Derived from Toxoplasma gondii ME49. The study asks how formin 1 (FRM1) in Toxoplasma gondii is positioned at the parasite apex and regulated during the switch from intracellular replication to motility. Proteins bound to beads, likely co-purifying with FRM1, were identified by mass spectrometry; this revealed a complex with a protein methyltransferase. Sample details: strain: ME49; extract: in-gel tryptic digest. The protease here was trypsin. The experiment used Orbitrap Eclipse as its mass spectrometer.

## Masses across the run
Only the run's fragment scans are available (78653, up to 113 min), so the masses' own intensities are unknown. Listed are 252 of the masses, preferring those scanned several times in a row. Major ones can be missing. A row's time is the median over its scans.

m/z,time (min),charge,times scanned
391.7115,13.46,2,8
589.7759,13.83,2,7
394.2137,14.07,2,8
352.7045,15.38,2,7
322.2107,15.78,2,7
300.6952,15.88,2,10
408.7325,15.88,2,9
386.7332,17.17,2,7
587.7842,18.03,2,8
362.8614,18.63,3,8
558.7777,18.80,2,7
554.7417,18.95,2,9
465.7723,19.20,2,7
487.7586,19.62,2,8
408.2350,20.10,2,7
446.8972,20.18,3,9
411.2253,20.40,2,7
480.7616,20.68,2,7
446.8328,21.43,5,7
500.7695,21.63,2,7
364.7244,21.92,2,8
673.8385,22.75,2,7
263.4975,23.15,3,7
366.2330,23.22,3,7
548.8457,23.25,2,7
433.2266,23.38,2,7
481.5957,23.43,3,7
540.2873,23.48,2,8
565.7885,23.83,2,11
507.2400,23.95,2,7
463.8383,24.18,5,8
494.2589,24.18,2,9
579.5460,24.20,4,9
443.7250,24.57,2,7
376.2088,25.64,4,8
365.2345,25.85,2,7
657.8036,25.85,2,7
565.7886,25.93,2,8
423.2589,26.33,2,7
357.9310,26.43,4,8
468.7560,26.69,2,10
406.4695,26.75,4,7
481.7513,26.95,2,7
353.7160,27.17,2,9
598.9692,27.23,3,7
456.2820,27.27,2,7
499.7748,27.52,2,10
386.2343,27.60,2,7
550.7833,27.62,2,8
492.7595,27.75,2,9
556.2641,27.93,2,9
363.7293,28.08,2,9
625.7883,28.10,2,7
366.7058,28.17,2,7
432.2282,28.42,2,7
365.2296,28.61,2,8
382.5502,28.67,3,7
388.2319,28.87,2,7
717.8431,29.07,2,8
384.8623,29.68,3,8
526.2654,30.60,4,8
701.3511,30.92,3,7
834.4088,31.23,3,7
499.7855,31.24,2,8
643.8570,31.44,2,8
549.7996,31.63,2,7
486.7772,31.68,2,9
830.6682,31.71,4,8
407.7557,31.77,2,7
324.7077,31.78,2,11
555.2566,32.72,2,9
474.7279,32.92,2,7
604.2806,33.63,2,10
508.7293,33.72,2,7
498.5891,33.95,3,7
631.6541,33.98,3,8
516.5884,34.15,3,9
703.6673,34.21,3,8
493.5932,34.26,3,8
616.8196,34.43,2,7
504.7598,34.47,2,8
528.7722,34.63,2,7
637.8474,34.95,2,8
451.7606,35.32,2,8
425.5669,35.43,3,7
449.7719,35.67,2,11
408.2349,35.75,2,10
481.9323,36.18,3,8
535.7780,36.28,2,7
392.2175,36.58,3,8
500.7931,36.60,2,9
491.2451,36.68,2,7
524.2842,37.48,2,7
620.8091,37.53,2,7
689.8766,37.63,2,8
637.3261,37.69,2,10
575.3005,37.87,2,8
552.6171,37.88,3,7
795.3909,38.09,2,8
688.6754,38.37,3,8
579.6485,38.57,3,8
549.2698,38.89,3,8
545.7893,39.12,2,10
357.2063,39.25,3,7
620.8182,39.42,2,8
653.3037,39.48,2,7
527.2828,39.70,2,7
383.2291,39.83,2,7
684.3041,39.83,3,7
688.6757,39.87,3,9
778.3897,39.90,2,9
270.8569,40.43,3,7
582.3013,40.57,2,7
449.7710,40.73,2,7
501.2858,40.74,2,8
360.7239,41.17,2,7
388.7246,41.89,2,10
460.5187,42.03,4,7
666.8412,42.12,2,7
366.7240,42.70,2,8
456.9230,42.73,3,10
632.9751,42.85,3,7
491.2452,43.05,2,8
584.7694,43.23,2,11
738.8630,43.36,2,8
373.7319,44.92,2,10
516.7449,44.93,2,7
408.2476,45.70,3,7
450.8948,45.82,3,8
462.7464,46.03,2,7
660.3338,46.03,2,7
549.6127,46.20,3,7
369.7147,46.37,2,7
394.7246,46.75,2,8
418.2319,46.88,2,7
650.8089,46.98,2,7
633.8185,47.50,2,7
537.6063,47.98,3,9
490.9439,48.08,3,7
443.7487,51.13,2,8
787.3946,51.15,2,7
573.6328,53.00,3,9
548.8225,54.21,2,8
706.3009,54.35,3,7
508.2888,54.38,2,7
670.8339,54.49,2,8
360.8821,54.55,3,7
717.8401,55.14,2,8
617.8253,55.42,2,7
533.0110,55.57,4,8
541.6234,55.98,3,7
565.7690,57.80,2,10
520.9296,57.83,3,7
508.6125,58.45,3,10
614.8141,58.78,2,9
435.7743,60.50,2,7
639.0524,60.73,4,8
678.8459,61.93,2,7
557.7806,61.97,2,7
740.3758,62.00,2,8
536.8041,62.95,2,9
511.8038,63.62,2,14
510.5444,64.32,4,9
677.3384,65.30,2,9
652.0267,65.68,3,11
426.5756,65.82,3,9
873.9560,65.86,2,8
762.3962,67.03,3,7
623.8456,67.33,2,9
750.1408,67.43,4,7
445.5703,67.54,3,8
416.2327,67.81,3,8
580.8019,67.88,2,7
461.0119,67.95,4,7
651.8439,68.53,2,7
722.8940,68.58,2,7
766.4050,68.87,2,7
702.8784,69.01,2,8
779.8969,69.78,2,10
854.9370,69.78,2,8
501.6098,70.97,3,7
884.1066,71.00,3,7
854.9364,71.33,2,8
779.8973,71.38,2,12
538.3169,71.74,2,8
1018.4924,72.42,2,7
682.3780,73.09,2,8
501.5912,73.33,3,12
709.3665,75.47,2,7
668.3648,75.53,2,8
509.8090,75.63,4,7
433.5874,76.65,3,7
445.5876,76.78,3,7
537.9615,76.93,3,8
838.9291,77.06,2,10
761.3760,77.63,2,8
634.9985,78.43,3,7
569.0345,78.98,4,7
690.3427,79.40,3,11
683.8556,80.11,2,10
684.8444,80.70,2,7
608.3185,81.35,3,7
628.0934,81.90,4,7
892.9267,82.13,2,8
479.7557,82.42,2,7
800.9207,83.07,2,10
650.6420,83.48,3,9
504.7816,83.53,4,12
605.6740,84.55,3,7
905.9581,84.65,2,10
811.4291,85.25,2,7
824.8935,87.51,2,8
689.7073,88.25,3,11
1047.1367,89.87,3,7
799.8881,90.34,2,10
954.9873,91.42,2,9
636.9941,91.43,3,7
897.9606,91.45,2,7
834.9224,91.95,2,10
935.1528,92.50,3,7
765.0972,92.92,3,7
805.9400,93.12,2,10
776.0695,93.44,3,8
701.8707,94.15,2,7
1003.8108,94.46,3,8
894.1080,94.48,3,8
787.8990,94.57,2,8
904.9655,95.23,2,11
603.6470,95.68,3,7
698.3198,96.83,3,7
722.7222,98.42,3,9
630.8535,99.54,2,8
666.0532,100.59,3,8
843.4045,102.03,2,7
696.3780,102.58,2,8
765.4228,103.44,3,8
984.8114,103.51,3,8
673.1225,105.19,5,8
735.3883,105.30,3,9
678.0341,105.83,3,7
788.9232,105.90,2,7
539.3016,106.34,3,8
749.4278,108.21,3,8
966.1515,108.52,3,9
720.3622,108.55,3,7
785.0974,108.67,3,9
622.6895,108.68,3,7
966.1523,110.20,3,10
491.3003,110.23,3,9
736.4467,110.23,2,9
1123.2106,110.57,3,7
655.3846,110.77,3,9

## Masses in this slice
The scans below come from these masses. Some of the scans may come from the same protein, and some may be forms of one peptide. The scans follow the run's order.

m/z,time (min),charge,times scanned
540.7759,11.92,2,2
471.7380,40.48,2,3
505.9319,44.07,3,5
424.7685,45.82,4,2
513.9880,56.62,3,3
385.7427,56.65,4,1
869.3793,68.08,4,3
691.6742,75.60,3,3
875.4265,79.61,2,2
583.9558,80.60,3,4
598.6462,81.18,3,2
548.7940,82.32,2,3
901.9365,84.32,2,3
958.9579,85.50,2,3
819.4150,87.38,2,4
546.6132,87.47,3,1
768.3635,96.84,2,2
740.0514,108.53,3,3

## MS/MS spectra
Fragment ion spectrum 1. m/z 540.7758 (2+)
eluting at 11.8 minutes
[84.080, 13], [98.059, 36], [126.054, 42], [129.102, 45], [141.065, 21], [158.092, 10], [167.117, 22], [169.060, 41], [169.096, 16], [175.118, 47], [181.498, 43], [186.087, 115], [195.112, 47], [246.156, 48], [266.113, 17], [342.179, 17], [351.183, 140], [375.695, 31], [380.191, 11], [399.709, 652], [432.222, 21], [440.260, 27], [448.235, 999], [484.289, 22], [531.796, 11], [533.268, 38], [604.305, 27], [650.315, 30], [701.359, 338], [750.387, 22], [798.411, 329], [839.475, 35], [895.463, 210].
Putative peptide: ANPPPATGEAR
Estimated confidence: 99%
Competing matches: none
Matched peaks: a2 at 158.092 | int. PP-CO at 167.117 | b2-NH3 at 169.060 | int. PA at 169.096 | y1 at 175.118 | b2 at 186.087 | int. PP at 195.112 | y2 at 246.156 | b3-NH3 at 266.113 | y7-H2O++ at 342.179 | y7++ at 351.183 | b4 at 380.191 | y8++ at 399.709 | y4 at 432.222 | y9++ at 448.235 | y5 at 533.268 | y6 at 604.305 | y7 at 701.359 | y8 at 798.411 | y9 at 895.463

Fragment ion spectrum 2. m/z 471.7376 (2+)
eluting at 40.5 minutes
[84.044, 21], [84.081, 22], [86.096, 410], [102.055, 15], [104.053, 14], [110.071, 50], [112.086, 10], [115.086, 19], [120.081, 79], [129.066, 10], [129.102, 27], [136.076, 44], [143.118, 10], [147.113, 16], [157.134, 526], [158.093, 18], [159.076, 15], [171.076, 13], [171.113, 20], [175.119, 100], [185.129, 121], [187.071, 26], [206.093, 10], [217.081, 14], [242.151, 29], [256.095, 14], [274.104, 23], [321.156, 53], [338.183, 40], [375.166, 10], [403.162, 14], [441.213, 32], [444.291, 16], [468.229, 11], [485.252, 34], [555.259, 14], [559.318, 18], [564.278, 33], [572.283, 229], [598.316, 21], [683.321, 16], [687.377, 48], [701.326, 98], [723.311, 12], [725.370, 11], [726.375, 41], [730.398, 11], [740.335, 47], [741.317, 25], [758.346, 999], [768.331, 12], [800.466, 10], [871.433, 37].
Putative peptide: ALGESFYR
Estimated confidence: 99%
Competing matches: none
Matched peaks: imm. E-H2O at 84.044 | imm. L/I at 86.096 | imm. E at 102.055 | imm. R-NH3 at 112.086 | imm. F at 120.081 | imm. Y at 136.076 | int. LG-CO at 143.118 | a2 at 157.134 | y1-NH3 at 158.093 | int. GE-CO at 159.076 | int. LG at 171.113 | y1 at 175.119 | b2 at 185.129 | int. GE at 187.071 | int. ES at 217.081 | b3 at 242.151 | int. GES-H2O at 256.095 | int. GES at 274.104 | y2-NH3 at 321.156 | y2 at 338.183 | y3-NH3 at 468.229 | y3 at 485.252 | y4-NH3 at 555.259 | y4 at 572.283 | y5-H2O at 683.321 | y5 at 701.326 | y6-H2O at 740.335 | y6-NH3 at 741.317 | y6 at 758.346 | y7 at 871.433

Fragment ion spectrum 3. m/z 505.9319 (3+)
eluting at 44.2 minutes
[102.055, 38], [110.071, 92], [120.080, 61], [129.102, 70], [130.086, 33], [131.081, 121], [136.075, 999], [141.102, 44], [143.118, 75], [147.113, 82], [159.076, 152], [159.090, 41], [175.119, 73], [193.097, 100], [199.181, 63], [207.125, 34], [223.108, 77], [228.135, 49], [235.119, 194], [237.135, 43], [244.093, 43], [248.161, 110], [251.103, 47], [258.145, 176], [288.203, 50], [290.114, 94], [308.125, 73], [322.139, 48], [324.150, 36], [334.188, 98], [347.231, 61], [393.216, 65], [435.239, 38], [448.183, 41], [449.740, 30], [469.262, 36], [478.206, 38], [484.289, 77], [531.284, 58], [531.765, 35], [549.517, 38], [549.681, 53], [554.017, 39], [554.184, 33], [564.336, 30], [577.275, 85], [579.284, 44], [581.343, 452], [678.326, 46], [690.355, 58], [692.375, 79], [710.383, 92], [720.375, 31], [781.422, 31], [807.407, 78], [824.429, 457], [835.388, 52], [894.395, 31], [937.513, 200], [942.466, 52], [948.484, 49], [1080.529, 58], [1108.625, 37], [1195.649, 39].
Putative peptide: TGYSGLINEPHVTK
Estimated confidence: 99%
Competing matches: none
Matched peaks: imm. E at 102.055 | imm. H at 110.071 | y1-H2O at 129.102 | y1-NH3 at 130.086 | a2 at 131.081 | imm. Y at 136.075 | y1 at 147.113 | b2 at 159.076 | int. PH-CO at 207.125 | int. YS-CO at 223.108 | int. IN at 228.135 | int. PH at 235.119 | int. HV at 237.135 | int. NE at 244.093 | y2 at 248.161 | int. YS at 251.103 | int. SGL at 258.145 | int. GYS-H2O at 290.114 | int. GYS at 308.125 | b3 at 322.139 | int. PHV at 334.188 | y3 at 347.231 | int. PHVT at 435.239 | b5-H2O at 448.183 | y8++ at 469.262 | int. NEPH at 478.206 | y4 at 484.289 | b6 at 579.284 | y5 at 581.343 | b7 at 692.375 | y6 at 710.383 | y7-NH3 at 807.407 | y7 at 824.429 | y8 at 937.513

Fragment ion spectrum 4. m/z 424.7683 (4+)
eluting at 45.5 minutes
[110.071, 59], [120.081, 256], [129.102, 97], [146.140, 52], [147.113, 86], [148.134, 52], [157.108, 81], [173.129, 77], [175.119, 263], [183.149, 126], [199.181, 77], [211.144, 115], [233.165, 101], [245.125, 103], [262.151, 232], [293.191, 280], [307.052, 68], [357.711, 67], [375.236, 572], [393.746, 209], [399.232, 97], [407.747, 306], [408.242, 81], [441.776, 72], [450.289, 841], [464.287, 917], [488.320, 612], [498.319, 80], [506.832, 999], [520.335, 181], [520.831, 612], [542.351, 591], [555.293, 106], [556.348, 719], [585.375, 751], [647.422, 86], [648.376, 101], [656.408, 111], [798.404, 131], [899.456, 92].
Putative peptide: RAPHRPVLIAPLLSR
Estimated confidence: 99%
Competing matches: none
Matched peaks: imm. H at 110.071 | y1-H2O at 157.108 | y1 at 175.119 | int. PL-CO at 183.149 | int. PL at 211.144 | y2-NH3 at 245.125 | y2 at 262.151 | y5++ at 293.191 | y3 at 375.236 | b7-NH3++ at 399.232 | b7++ at 407.747 | b8++ at 464.287 | y4 at 488.320 | b9++ at 520.831 | b10++ at 556.348 | y5 at 585.375 | y6 at 656.408

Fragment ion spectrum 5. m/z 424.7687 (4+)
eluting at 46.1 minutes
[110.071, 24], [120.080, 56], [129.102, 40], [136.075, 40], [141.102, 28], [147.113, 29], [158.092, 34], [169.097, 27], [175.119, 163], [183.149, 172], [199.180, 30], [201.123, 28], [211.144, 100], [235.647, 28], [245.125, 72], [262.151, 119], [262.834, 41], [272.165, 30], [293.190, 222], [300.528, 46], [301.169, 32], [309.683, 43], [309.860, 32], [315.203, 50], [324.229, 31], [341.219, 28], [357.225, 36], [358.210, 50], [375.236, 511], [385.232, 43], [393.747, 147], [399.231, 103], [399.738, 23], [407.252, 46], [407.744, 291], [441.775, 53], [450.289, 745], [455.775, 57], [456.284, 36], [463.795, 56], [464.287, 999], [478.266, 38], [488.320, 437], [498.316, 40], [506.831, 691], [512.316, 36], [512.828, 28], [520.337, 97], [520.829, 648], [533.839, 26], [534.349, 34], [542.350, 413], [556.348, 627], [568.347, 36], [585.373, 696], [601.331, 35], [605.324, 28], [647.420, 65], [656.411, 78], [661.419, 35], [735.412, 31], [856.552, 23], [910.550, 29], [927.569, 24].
Same precursor as scan 4. The peaks in common include that scan's b10++, y1, y2, y3, y4, y5, y5++ and y6.
Putative peptide: RAPHRPVLIAPLLSR
Estimated confidence: 99%
Competing matches: none
Matched peaks: imm. H at 110.071 | int. AP-CO at 141.102 | y1-NH3 at 158.092 | int. AP at 169.097 | y1 at 175.119 | int. PL-CO at 183.149 | int. LS at 201.123 | int. PL at 211.144 | y2-NH3 at 245.125 | y2 at 262.151 | b7+++ at 272.165 | y5++ at 293.190 | b5-NH3++ at 301.169 | b5++ at 309.683 | b8+++ at 309.860 | int. PLL at 324.229 | y3-H2O at 357.225 | b6++ at 358.210 | y3 at 375.236 | b7-NH3++ at 399.231 | b7++ at 407.744 | b8-NH3++ at 455.775 | b8++ at 464.287 | y4 at 488.320 | b9-NH3++ at 512.316 | b9++ at 520.829 | b10++ at 556.348 | y5-NH3 at 568.347 | y5 at 585.373 | b5-NH3 at 601.331 | y6 at 656.411 | b12++ at 661.419 | b8 at 927.569

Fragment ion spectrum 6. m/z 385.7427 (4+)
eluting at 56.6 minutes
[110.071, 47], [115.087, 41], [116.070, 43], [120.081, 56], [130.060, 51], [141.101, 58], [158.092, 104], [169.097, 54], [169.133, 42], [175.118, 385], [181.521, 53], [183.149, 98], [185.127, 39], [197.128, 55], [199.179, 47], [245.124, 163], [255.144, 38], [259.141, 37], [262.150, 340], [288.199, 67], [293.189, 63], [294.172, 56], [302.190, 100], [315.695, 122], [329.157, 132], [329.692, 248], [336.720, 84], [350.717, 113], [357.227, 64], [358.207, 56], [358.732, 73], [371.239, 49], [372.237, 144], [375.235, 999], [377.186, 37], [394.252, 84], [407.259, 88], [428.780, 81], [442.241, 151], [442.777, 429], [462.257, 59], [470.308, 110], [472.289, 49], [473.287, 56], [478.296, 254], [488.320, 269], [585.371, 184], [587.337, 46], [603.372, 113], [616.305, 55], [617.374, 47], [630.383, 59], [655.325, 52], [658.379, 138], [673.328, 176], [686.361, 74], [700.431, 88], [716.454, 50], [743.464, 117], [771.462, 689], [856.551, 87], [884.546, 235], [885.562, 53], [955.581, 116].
Against scan 4, the neutral mass is about 156.10 Da lighter. The peaks in common include that scan's y1, y2, y3, y4, y5 and y5++. Shifted by that mass, divided by the ion's charge: scan 4's b7++ to 329.692 (b6++ here), b9++ to 442.777 (b8++ here), b10++ to 478.296 (b9++ here).
Putative peptide: APHRPVLIAPLLSR
Estimated confidence: 99%
Competing matches: none
Matched peaks: imm. H at 110.071 | a2 at 141.101 | y1-NH3 at 158.092 | b2 at 169.097 | int. PV-CO at 169.133 | y1 at 175.118 | int. IA at 185.127 | int. PV at 197.128 | y2-NH3 at 245.124 | y2 at 262.150 | y5++ at 293.189 | b6++ at 329.692 | y3-H2O at 357.227 | y3-NH3 at 358.207 | y3 at 375.235 | b8++ at 442.777 | b4 at 462.257 | y4-H2O at 470.308 | b9++ at 478.296 | y4 at 488.320 | y5 at 585.371 | int. PHRPV at 587.337 | a6 at 630.383 | b6 at 658.379 | a7 at 743.464 | b7 at 771.462 | a8 at 856.551 | b8 at 884.546 | b9 at 955.581

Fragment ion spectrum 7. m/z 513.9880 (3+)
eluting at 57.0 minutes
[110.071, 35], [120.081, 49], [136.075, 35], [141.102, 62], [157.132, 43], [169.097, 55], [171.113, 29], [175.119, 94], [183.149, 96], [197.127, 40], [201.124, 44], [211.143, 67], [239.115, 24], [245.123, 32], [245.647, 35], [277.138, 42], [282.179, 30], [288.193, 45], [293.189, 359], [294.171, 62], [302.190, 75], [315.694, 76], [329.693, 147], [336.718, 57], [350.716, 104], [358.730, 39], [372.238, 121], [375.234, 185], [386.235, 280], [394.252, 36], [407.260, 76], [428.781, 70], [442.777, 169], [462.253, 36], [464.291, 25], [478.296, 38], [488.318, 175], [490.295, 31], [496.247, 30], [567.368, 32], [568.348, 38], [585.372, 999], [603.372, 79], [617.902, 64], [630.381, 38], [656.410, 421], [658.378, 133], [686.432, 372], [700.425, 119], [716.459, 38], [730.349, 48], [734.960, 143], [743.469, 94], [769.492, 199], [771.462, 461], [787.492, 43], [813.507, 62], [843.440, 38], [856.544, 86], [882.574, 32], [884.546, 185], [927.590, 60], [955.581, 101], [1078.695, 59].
Same neutral mass as scan 6, at another charge and at about the same time. Shared peaks include that scan's b8++, b9, b9++, y1, y3, y4, y5 and y5++.
Putative peptide: APHRPVLIAPLLSR
Estimated confidence: 99%
Competing matches: none
Matched peaks: imm. H at 110.071 | a2 at 141.102 | b2 at 169.097 | y1 at 175.119 | int. PL-CO at 183.149 | int. PV at 197.127 | int. LS at 201.124 | int. PL at 211.143 | y2-NH3 at 245.123 | int. IAP at 282.179 | y5++ at 293.189 | b6++ at 329.693 | y3 at 375.234 | b7++ at 386.235 | b8++ at 442.777 | b4 at 462.253 | b9++ at 478.296 | y4 at 488.318 | y5-NH3 at 568.348 | y5 at 585.372 | y11++ at 617.902 | a6 at 630.381 | y6 at 656.410 | b6 at 658.378 | y12++ at 686.432 | int. PHRPVL at 700.425 | y13++ at 734.960 | a7 at 743.469 | y7 at 769.492 | b7 at 771.462 | y8 at 882.574 | b8 at 884.546 | a9 at 927.590 | b9 at 955.581 | y10 at 1078.695

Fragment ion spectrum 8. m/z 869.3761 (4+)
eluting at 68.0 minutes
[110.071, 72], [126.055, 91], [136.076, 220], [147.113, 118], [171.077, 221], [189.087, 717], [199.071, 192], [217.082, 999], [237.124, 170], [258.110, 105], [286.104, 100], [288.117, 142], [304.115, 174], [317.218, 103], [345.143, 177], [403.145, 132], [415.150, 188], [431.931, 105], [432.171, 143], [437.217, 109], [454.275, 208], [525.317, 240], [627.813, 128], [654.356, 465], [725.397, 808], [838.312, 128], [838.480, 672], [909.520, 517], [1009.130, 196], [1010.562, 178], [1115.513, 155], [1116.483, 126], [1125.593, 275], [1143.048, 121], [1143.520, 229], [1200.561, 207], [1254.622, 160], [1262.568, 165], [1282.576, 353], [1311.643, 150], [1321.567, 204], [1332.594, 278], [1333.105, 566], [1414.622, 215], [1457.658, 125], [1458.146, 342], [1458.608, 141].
Putative peptide: SESEQSYTYDAEREEEETGEDTALAEAHGLK
Estimated confidence: 99%
Competing matches: none
Matched peaks: imm. H at 110.071 | imm. Y at 136.076 | y1 at 147.113 | a2 at 189.087 | b2-H2O at 199.071 | b2 at 217.082 | int. EQ at 258.110 | b3-H2O at 286.104 | int. ETG at 288.117 | b3 at 304.115 | y3 at 317.218 | int. SEQ at 345.143 | int. TGED at 403.145 | b4-H2O at 415.150 | int. SEQS at 432.171 | y4 at 454.275 | y5 at 525.317 | y12++ at 627.813 | y6 at 654.356 | y7 at 725.397 | y8 at 838.480 | y9 at 909.520 | y10 at 1010.562 | y11 at 1125.593 | y21++ at 1143.048 | y22++ at 1200.561 | y12 at 1254.622 | y13 at 1311.643 | y24++ at 1332.594 | y24++ 13C at 1333.105 | y26++ at 1457.658

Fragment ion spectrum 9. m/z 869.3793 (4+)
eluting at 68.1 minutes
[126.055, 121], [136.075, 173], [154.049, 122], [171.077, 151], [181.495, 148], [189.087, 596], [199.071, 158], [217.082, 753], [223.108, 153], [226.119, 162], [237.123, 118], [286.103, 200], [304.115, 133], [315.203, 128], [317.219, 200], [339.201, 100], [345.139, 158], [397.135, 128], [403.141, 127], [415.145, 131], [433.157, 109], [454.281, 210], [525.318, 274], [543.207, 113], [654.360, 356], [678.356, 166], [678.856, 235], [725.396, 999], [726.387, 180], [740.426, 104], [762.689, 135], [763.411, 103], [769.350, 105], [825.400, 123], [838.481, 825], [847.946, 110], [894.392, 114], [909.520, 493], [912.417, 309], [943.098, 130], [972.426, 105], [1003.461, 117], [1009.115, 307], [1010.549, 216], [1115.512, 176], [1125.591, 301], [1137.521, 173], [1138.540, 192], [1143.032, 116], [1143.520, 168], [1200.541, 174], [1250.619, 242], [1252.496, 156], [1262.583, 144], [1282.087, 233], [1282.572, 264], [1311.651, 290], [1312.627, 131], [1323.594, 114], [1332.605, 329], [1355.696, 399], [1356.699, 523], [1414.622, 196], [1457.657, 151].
The same precursor as scan 8 and at about the same time. Recurring here: that scan's y8, y9, y11, y13, y21++, y22++, y24++ and y26++.
Putative peptide: SESEQSYTYDAEREEEETGEDTALAEAHGLK
Estimated confidence: 99%
Competing matches: none
Matched peaks: imm. Y at 136.075 | a2 at 189.087 | b2-H2O at 199.071 | b2 at 217.082 | b3-H2O at 286.103 | b3 at 304.115 | y3 at 317.219 | int. SEQ at 345.139 | b4-H2O at 415.145 | b4 at 433.157 | y4 at 454.281 | y5 at 525.318 | b5-H2O at 543.207 | y6 at 654.360 | y7 at 725.396 | y8 at 838.481 | y9 at 909.520 | y25+++ at 943.098 | y11 at 1125.591 | y21++ at 1143.032 | y22++ at 1200.541 | y23++ at 1282.087 | y13 at 1311.651 | y24-H2O++ at 1323.594 | y24++ at 1332.605 | y26++ at 1457.657
Another precursor seems to contribute: HSQGSSLGASPQLPGDAFQAGPVTPAK, charge 3, m/z 869.11; its peaks: y3 at 315.203 | b10 at 912.417 | b13 at 1250.619 | y14 at 1355.696

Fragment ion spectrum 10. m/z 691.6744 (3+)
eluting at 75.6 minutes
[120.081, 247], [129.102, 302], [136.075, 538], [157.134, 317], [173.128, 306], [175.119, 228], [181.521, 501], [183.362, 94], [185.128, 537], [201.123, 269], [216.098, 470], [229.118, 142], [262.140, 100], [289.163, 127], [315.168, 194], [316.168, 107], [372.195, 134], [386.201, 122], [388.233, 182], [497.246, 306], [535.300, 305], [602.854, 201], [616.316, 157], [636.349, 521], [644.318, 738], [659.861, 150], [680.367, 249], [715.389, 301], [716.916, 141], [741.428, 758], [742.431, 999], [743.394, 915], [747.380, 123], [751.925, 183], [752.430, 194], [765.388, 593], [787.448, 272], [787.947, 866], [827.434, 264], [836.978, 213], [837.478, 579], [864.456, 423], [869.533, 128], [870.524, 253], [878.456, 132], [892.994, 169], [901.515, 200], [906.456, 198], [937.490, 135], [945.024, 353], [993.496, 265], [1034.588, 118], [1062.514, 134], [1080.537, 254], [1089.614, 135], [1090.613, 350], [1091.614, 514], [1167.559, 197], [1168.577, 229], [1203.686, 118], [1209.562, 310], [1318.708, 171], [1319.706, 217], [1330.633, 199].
Putative peptide: REPNFVYSSEVETFVNR
Estimated confidence: 99%
Competing matches: none
Matched peaks: imm. F at 120.081 | imm. Y at 136.075 | y1 at 175.119 | y2 at 289.163 | b6++ at 372.195 | y3 at 388.233 | b4 at 497.246 | y4 at 535.300 | y5 at 636.349 | b5 at 644.318 | a6 at 715.389 | b6 at 743.394 | y6-H2O at 747.380 | y6 at 765.388 | y7 at 864.456 | a7 at 878.456 | b7 at 906.456 | b8 at 993.496 | b9-H2O at 1062.514 | y9 at 1080.537 | y10 at 1167.559 | b10 at 1209.562 | y11 at 1330.633

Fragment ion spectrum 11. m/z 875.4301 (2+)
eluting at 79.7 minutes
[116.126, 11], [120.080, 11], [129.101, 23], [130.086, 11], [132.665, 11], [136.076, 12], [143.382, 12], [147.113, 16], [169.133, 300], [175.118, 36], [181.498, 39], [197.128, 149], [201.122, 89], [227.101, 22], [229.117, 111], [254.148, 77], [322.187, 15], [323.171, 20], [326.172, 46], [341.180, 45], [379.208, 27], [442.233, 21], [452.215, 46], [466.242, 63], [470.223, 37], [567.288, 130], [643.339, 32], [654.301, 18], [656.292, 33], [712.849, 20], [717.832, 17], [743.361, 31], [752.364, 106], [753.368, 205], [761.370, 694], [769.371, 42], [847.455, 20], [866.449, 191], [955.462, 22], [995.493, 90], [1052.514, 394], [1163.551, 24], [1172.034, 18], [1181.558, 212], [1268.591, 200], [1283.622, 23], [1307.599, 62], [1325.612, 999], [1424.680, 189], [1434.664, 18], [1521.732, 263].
Putative peptide: VEPVGSEGELWTSGFR
Estimated confidence: 99%
Competing matches: none
Matched peaks: imm. F at 120.080 | int. PV-CO at 169.133 | y1 at 175.118 | int. PV at 197.128 | a2 at 201.122 | int. EP at 227.101 | b2 at 229.117 | int. PVG at 254.148 | y2 at 322.187 | b3 at 326.172 | int. PVGS at 341.180 | y3 at 379.208 | y4 at 466.242 | int. PVGSE at 470.223 | y5 at 567.288 | y12-H2O++ at 654.301 | y13++ at 712.849 | y14-H2O++ at 752.364 | y6 at 753.368 | y14++ at 761.370 | y7 at 866.449 | y8 at 995.493 | y9 at 1052.514 | y10-H2O at 1163.551 | y10 at 1181.558 | y11 at 1268.591 | y12-H2O at 1307.599 | y12 at 1325.612 | y13 at 1424.680 | y14 at 1521.732

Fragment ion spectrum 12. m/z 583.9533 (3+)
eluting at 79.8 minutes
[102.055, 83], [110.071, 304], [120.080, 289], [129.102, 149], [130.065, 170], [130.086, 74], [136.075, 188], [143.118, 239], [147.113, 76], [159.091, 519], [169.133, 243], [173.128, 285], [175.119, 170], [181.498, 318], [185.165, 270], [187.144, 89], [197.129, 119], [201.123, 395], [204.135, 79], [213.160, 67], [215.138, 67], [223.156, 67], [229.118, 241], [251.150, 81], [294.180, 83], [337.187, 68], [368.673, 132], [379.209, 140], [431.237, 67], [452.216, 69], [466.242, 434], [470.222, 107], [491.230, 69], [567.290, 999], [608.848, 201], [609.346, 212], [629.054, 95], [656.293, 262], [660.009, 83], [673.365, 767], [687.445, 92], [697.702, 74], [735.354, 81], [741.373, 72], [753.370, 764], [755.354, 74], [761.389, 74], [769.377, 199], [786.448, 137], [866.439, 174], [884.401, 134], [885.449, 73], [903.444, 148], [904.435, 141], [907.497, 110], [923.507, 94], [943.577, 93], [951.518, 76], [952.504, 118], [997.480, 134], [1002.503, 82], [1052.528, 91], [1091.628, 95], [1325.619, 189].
Same neutral mass as scan 11, in a different charge state and at about the same time. The peaks in common include that scan's b2, y1, y3, y4, y5, y6, y9 and y12.
Putative peptide: VEPVGSEGELWTSGFR
Estimated confidence: 99%
Competing matches: none
Matched peaks: imm. E at 102.055 | imm. F at 120.080 | imm. W at 159.091 | int. PV-CO at 169.133 | y1 at 175.119 | int. PV at 197.129 | a2 at 201.123 | b2 at 229.118 | y6-NH3++ at 368.673 | y3 at 379.209 | y4 at 466.242 | int. PVGSE at 470.222 | y5 at 567.290 | y6-H2O at 735.354 | y6 at 753.370 | b8 at 755.354 | b9 at 884.401 | b10 at 997.480 | y9 at 1052.528 | y12 at 1325.619

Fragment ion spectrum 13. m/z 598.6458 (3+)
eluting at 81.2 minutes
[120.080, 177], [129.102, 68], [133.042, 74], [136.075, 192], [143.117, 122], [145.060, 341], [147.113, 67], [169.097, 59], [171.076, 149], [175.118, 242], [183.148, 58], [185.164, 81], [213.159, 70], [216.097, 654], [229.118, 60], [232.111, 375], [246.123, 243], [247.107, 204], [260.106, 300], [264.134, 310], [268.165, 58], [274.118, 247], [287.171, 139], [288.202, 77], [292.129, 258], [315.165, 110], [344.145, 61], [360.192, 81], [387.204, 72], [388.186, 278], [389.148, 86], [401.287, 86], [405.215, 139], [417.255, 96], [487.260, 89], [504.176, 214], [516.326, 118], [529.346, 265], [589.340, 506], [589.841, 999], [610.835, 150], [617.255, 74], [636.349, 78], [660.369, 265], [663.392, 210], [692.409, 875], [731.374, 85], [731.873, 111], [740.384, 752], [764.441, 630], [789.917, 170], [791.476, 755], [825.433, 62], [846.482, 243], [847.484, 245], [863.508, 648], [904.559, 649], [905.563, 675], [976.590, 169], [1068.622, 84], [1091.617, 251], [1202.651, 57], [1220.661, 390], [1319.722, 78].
Putative peptide: SGAVC[+57.0215]VEDIVTFVNKR
Estimated confidence: 99%
Competing matches: none
Matched peaks: imm. F at 120.080 | imm. C(cam) at 133.042 | b2 at 145.060 | y1 at 175.118 | b3 at 216.097 | a4 at 287.171 | b4 at 315.165 | int. VED at 344.145 | int. C[+57.0215]VE at 389.148 | y3 at 417.255 | int. C[+57.0215]VED at 504.176 | y4 at 516.326 | y10++ at 610.835 | y11++ at 660.369 | y5 at 663.392 | y12-H2O++ at 731.374 | y12-NH3++ at 731.873 | y12++ at 740.384 | y6 at 764.441 | y13++ at 789.917 | y14++ at 825.433 | y7-NH3 at 846.482 | y7-NH3 13C at 847.484 | y7 at 863.508 | y8 at 976.590 | y9 at 1091.617 | y10-H2O at 1202.651 | y10 at 1220.661 | y11 at 1319.722
Another precursor seems to contribute: QYIVYQLLR, charge 2, m/z 598.34; its peaks: y2 at 288.202 | b2 at 292.129 | y3 at 401.287 | b3 at 405.215 | y4 at 529.346 | y5 at 692.409 | y6 at 791.476 | y7 at 904.559

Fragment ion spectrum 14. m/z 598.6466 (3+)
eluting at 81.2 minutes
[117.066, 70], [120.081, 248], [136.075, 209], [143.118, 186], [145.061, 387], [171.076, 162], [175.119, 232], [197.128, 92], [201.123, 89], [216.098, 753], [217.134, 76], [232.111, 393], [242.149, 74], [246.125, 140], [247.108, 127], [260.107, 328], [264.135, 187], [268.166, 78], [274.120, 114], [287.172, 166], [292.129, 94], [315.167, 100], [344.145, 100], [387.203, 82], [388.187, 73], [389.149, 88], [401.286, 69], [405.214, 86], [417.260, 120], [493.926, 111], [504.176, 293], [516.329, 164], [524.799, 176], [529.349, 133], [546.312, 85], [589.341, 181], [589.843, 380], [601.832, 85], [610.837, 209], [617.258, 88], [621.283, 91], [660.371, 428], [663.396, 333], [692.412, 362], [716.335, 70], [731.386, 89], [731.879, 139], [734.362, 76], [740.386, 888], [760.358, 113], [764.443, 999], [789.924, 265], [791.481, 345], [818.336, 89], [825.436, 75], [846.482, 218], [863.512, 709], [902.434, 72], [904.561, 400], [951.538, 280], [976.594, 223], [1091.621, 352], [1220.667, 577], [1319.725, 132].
The same precursor as scan 13 and at about the same time. Shared peaks include that scan's y9, y10, y10++, y11, y11++, y12++, y13++ and y14++.
Putative peptide: SGAVC[+57.0215]VEDIVTFVNKR
Estimated confidence: 99%
Competing matches: none
Matched peaks: a2 at 117.066 | imm. F at 120.081 | b2 at 145.061 | y1 at 175.119 | int. VT at 201.123 | b3 at 216.098 | int. VC[+57.0215]-CO at 232.111 | int. VC[+57.0215] at 260.107 | a4 at 287.172 | b4 at 315.167 | int. VED at 344.145 | int. C[+57.0215]VE at 389.149 | y3 at 417.260 | int. C[+57.0215]VED at 504.176 | y4 at 516.329 | y9++ at 546.312 | y10-H2O++ at 601.832 | y10++ at 610.837 | y11++ at 660.371 | y5 at 663.396 | y12-H2O++ at 731.386 | y12-NH3++ at 731.879 | y12++ at 740.386 | y6 at 764.443 | y13++ at 789.924 | b8 at 818.336 | y14++ at 825.436 | y7-NH3 at 846.482 | y7 at 863.512 | y8 at 976.594 | y9 at 1091.621 | y10 at 1220.667 | y11 at 1319.725
Another precursor seems to contribute: QYIVYQLLR, charge 2, m/z 598.34; its peaks: b2 at 292.129 | y3 at 401.286 | b3 at 405.214 | y4 at 529.349 | y5 at 692.412 | y6 at 791.481 | y7 at 904.561

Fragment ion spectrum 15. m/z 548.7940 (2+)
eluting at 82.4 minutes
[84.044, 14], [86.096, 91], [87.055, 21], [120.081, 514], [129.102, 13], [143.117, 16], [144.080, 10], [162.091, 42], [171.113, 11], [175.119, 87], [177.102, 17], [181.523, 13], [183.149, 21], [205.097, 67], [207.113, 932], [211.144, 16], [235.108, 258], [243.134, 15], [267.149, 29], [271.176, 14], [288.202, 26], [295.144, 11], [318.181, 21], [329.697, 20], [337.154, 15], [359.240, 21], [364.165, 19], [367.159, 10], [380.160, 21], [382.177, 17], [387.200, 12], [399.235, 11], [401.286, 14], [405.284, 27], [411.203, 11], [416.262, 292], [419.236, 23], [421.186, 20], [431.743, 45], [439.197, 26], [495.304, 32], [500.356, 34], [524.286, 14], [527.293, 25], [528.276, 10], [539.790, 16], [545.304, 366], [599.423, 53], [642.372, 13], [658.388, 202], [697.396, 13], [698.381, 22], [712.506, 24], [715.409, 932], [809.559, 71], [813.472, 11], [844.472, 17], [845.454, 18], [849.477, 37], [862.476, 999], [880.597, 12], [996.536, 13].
Putative peptide: SFFGLEGALR
Estimated confidence: 99%
Competing matches: none
Matched peaks: imm. E-H2O at 84.044 | imm. L/I at 86.096 | imm. F at 120.081 | int. GL-CO at 143.117 | int. GL at 171.113 | y1 at 175.119 | int. FG-CO at 177.102 | int. FG at 205.097 | a2 at 207.113 | b2 at 235.108 | int. LE at 243.134 | int. FF-CO at 267.149 | y2-NH3 at 271.176 | y2 at 288.202 | int. FF at 295.144 | int. FGL at 318.181 | y6++ at 329.697 | y3 at 359.240 | b3-H2O at 364.165 | b3 at 382.177 | y4-NH3 at 399.235 | a4 at 411.203 | y4 at 416.262 | b4-H2O at 421.186 | y8++ at 431.743 | b4 at 439.197 | y5-H2O at 527.293 | y5-NH3 at 528.276 | precursor-H2O++ at 539.790 | y5 at 545.304 | y6 at 658.388 | y7-H2O at 697.396 | y7-NH3 at 698.381 | y7 at 715.409 | y8-H2O at 844.472 | y8-NH3 at 845.454 | y8 at 862.476

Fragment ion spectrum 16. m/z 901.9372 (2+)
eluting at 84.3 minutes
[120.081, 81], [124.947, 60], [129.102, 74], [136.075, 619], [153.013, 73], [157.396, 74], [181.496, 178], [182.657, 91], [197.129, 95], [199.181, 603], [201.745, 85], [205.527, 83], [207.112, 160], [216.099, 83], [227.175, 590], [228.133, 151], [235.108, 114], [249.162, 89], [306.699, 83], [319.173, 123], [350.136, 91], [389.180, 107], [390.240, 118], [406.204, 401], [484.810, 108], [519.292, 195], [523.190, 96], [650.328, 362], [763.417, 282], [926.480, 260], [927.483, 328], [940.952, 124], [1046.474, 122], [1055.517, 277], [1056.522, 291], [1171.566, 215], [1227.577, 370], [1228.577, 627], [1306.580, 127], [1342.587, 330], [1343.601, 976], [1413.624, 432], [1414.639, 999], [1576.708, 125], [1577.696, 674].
Putative peptide: LLYADGDEYLMISGSR
Estimated confidence: 99%
Competing matches: none
Matched peaks: imm. Y at 136.075 | a2 at 199.181 | int. YA-CO at 207.112 | b2 at 227.175 | int. YA at 235.108 | y3 at 319.173 | int. YAD at 350.136 | y4-NH3 at 389.180 | b3 at 390.240 | y4 at 406.204 | y5 at 519.292 | y6 at 650.328 | y7 at 763.417 | y8 at 926.480 | y9 at 1055.517 | y9 13C at 1056.522 | y11 at 1227.577 | y12 at 1342.587 | y13 at 1413.624 | y14 at 1576.708

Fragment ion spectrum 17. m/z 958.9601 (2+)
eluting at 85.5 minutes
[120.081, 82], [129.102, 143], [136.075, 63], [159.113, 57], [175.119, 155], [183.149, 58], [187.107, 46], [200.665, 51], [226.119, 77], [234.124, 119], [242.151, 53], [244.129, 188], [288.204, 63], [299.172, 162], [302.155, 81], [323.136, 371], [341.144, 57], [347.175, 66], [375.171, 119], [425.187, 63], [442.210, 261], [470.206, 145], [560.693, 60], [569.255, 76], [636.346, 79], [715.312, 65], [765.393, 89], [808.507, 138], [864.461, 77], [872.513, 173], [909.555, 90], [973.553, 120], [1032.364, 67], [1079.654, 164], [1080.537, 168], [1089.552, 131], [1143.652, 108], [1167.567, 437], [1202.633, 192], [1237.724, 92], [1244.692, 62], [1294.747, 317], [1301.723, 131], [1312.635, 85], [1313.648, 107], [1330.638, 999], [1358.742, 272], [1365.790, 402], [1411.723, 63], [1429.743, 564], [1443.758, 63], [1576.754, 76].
Relative to scan 10, this peptide measures about 156.10 Da lighter. Recurring here: scan 10's y1, y5, y6, y7, y9, y10 and y11. Shifted by that mass: scan 10's b4 to 341.144 (b3 here).
Putative peptide: EPNFVYSSEVETFVNR
Estimated confidence: 99%
Competing matches: none
Matched peaks: imm. F at 120.081 | imm. Y at 136.075 | y1 at 175.119 | b3-H2O at 323.136 | b3 at 341.144 | b4-H2O at 470.206 | y5 at 636.346 | y6 at 765.393 | y7 at 864.461 | y9 at 1080.537 | y10 at 1167.567 | y11-H2O at 1312.635 | y11-H2O 13C at 1313.648 | y11 at 1330.638 | y13 at 1576.754

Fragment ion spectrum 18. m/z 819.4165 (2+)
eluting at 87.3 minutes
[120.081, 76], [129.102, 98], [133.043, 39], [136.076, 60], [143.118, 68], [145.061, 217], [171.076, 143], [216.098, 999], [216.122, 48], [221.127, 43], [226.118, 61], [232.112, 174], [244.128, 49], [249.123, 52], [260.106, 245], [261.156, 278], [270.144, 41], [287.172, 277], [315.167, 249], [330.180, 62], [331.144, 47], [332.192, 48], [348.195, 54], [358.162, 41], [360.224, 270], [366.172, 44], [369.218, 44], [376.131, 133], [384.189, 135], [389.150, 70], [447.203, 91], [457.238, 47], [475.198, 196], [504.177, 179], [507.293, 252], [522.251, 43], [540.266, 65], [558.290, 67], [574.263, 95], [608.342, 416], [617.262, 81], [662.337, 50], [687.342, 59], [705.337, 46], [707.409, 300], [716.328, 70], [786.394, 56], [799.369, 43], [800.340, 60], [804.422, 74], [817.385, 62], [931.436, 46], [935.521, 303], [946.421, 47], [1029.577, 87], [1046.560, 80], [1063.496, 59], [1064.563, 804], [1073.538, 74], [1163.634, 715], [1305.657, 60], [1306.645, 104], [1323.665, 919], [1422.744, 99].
Compared with scan 13, this peptide measures about 156.10 Da lighter. The peaks in common include that scan's b2, b3 and b4. Moved by the same mass: scan 13's y3 to 261.156 (y2 here), y4 to 360.224 (y3 here), y5 to 507.293 (y4 here), y6 to 608.342 (y5 here), y7 to 707.409 (y6 here).
Putative peptide: SGAVC[+57.0215]VEDIVTFVNK
Estimated confidence: 99%
Competing matches: none
Matched peaks: imm. F at 120.081 | y1-H2O at 129.102 | imm. C(cam) at 133.043 | b2 at 145.061 | b3 at 216.098 | int. TF-CO at 221.127 | int. VC[+57.0215]-CO at 232.112 | y2-NH3 at 244.128 | int. TF at 249.123 | int. VC[+57.0215] at 260.106 | y2 at 261.156 | a4 at 287.172 | b4 at 315.167 | int. VTF-H2O at 330.180 | int. AVC[+57.0215] at 331.144 | int. VTF at 348.195 | int. EDI at 358.162 | y3 at 360.224 | int. C[+57.0215]VE at 389.150 | a5 at 447.203 | b5 at 475.198 | int. C[+57.0215]VED at 504.177 | y4 at 507.293 | b6 at 574.263 | y5 at 608.342 | y11++ at 662.337 | y6 at 707.409 | y8 at 935.521 | y9-H2O at 1046.560 | y9 at 1064.563 | y10 at 1163.634 | y11-H2O at 1305.657 | y11-NH3 at 1306.645 | y11 at 1323.665

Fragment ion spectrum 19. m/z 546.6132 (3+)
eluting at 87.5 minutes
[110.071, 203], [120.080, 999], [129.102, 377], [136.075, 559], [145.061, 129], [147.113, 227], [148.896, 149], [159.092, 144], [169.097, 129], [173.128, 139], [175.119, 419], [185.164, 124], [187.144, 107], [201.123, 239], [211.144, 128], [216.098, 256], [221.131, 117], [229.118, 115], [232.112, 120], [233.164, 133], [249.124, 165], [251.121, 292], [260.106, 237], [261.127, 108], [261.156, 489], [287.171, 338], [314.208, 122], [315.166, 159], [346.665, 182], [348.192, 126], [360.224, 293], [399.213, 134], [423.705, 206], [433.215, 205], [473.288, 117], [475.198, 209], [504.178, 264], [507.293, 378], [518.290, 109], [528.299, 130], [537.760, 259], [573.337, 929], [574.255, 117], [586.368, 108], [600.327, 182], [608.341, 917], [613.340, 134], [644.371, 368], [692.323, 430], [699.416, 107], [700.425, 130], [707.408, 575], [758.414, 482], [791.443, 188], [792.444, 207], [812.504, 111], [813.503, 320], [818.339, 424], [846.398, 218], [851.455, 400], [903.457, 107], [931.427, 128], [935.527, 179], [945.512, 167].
Same neutral mass as scan 18, at another charge and at about the same time. The peaks in common include that scan's b4, b5, y2, y3, y4, y5, y6 and y8.
Putative peptide: SGAVC[+57.0215]VEDIVTFVNK
Estimated confidence: 99%
Competing matches: none
Matched peaks: imm. F at 120.080 | y1-H2O at 129.102 | b2 at 145.061 | y1 at 147.113 | b3 at 216.098 | y2 at 261.156 | a4 at 287.171 | int. IVT at 314.208 | b4 at 315.166 | int. VTF at 348.192 | y3 at 360.224 | b5 at 475.198 | int. C[+57.0215]VED at 504.178 | y4 at 507.293 | y5 at 608.341 | y6 at 707.408 | b8 at 818.339 | b9 at 931.427 | y8 at 935.527

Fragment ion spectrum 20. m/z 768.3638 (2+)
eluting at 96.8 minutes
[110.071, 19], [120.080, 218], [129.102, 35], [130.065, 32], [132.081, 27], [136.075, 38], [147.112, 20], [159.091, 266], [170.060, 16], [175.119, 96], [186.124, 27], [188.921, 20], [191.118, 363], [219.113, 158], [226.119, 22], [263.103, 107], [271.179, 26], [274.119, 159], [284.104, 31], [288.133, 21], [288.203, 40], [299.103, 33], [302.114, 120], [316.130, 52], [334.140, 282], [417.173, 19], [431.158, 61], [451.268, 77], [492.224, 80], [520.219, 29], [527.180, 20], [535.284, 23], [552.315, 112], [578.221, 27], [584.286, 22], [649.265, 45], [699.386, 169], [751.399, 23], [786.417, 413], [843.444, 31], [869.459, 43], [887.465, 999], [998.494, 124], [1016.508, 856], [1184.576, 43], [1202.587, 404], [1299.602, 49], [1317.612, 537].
Putative peptide: AFDWETSFTYLR
Estimated confidence: 99%
Competing matches: none
Matched peaks: imm. F at 120.080 | imm. Y at 136.075 | imm. W at 159.091 | y1 at 175.119 | a2 at 191.118 | b2 at 219.113 | int. FD at 263.103 | y2-NH3 at 271.179 | int. DW-CO at 274.119 | y2 at 288.203 | int. DW at 302.114 | b3-H2O at 316.130 | b3 at 334.140 | int. DWE at 431.158 | y3 at 451.268 | a4 at 492.224 | b4 at 520.219 | y4-NH3 at 535.284 | y4 at 552.315 | b5 at 649.265 | y5 at 699.386 | y6 at 786.417 | y7-H2O at 869.459 | y7 at 887.465 | y8-H2O at 998.494 | y8 at 1016.508 | y9-H2O at 1184.576 | y9 at 1202.587 | y10-H2O at 1299.602 | y10 at 1317.612

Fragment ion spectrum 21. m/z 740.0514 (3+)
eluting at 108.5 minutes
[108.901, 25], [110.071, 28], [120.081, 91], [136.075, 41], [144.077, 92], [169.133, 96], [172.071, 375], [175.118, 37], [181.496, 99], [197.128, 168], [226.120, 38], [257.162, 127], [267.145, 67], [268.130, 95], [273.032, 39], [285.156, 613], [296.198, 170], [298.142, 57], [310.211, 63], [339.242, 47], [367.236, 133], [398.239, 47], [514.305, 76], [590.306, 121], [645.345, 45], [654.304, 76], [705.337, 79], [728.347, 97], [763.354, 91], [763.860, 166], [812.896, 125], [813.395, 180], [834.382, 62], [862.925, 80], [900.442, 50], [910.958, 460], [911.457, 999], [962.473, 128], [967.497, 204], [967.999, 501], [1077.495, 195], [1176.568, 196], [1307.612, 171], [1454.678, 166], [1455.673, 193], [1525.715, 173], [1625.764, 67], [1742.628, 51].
Putative peptide: NGILPVVAFMVDKEDAWSAR
Estimated confidence: 99%
Competing matches: none
Matched peaks: imm. F at 120.081 | a2 at 144.077 | int. PV-CO at 169.133 | b2 at 172.071 | y1 at 175.118 | int. PV at 197.128 | a3 at 257.162 | b3-H2O at 267.145 | b3-NH3 at 268.130 | b3 at 285.156 | int. PVV at 296.198 | int. LPV at 310.211 | int. PVVA at 367.236 | b4 at 398.239 | int. PVVAF at 514.305 | y5 at 590.306 | int. PVVAFM at 645.345 | y11++ at 654.304 | y6 at 705.337 | y13++ at 763.354 | y13++ 13C at 763.860 | y14++ at 812.896 | y14++ 13C at 813.395 | y7 at 834.382 | y16++ at 910.958 | y16++ 13C at 911.457 | y8 at 962.473 | y17++ at 967.497 | y9 at 1077.495 | y10 at 1176.568 | y11 at 1307.612 | y12 at 1454.678 | y12 13C at 1455.673 | y13 at 1525.715

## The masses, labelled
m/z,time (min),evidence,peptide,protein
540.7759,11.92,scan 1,ANPPPATGEAR,Transmembrane protein (A0A125YJ87)
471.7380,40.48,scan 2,ALGESFYR,Transmembrane protein (A0A125YJ87)
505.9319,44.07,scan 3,TGYSGLINEPHVTK,Transmembrane protein (A0A125YJ87)
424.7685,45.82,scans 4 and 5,RAPHRPVLIAPLLSR,Transmembrane protein (A0A125YJ87)
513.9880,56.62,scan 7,APHRPVLIAPLLSR,Transmembrane protein (A0A125YJ87)
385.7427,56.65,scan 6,APHRPVLIAPLLSR,Transmembrane protein (A0A125YJ87)
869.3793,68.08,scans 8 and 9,SESEQSYTYDAEREEEETGEDTALAEAHGLK,Transmembrane protein (A0A125YJ87)
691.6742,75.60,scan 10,REPNFVYSSEVETFVNR,Transmembrane protein (A0A125YJ87)
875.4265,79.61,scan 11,VEPVGSEGELWTSGFR,Transmembrane protein (A0A125YJ87)
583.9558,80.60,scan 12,VEPVGSEGELWTSGFR,Transmembrane protein (A0A125YJ87)
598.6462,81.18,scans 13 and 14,SGAVC[+57.0215]VEDIVTFVNKR,Transmembrane protein (A0A125YJ87)
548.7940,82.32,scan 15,SFFGLEGALR,Transmembrane protein (A0A125YJ87)
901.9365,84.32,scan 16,LLYADGDEYLMISGSR,Transmembrane protein (A0A125YJ87)
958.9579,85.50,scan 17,EPNFVYSSEVETFVNR,Transmembrane protein (A0A125YJ87)
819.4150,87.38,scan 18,SGAVC[+57.0215]VEDIVTFVNK,Transmembrane protein (A0A125YJ87)
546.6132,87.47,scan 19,SGAVC[+57.0215]VEDIVTFVNK,Transmembrane protein (A0A125YJ87)
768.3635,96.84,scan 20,AFDWETSFTYLR,Transmembrane protein (A0A125YJ87)
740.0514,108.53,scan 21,NGILPVVAFMVDKEDAWSAR,Transmembrane protein (A0A125YJ87)

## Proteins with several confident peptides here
- Scans 1, 2, 3, 4, 5, 6, 7, 8, 9, 10, 11, 12, 13, 14, 15, 16, 17, 18, 19, 20 and 21: 15 peptides of Transmembrane protein (TGME49_246580, A0A125YJ87). These scans cover residues 41-73, 129-168, 172-186, 193-208, 252-291, 298-328 and 348-358 of its 383 residues.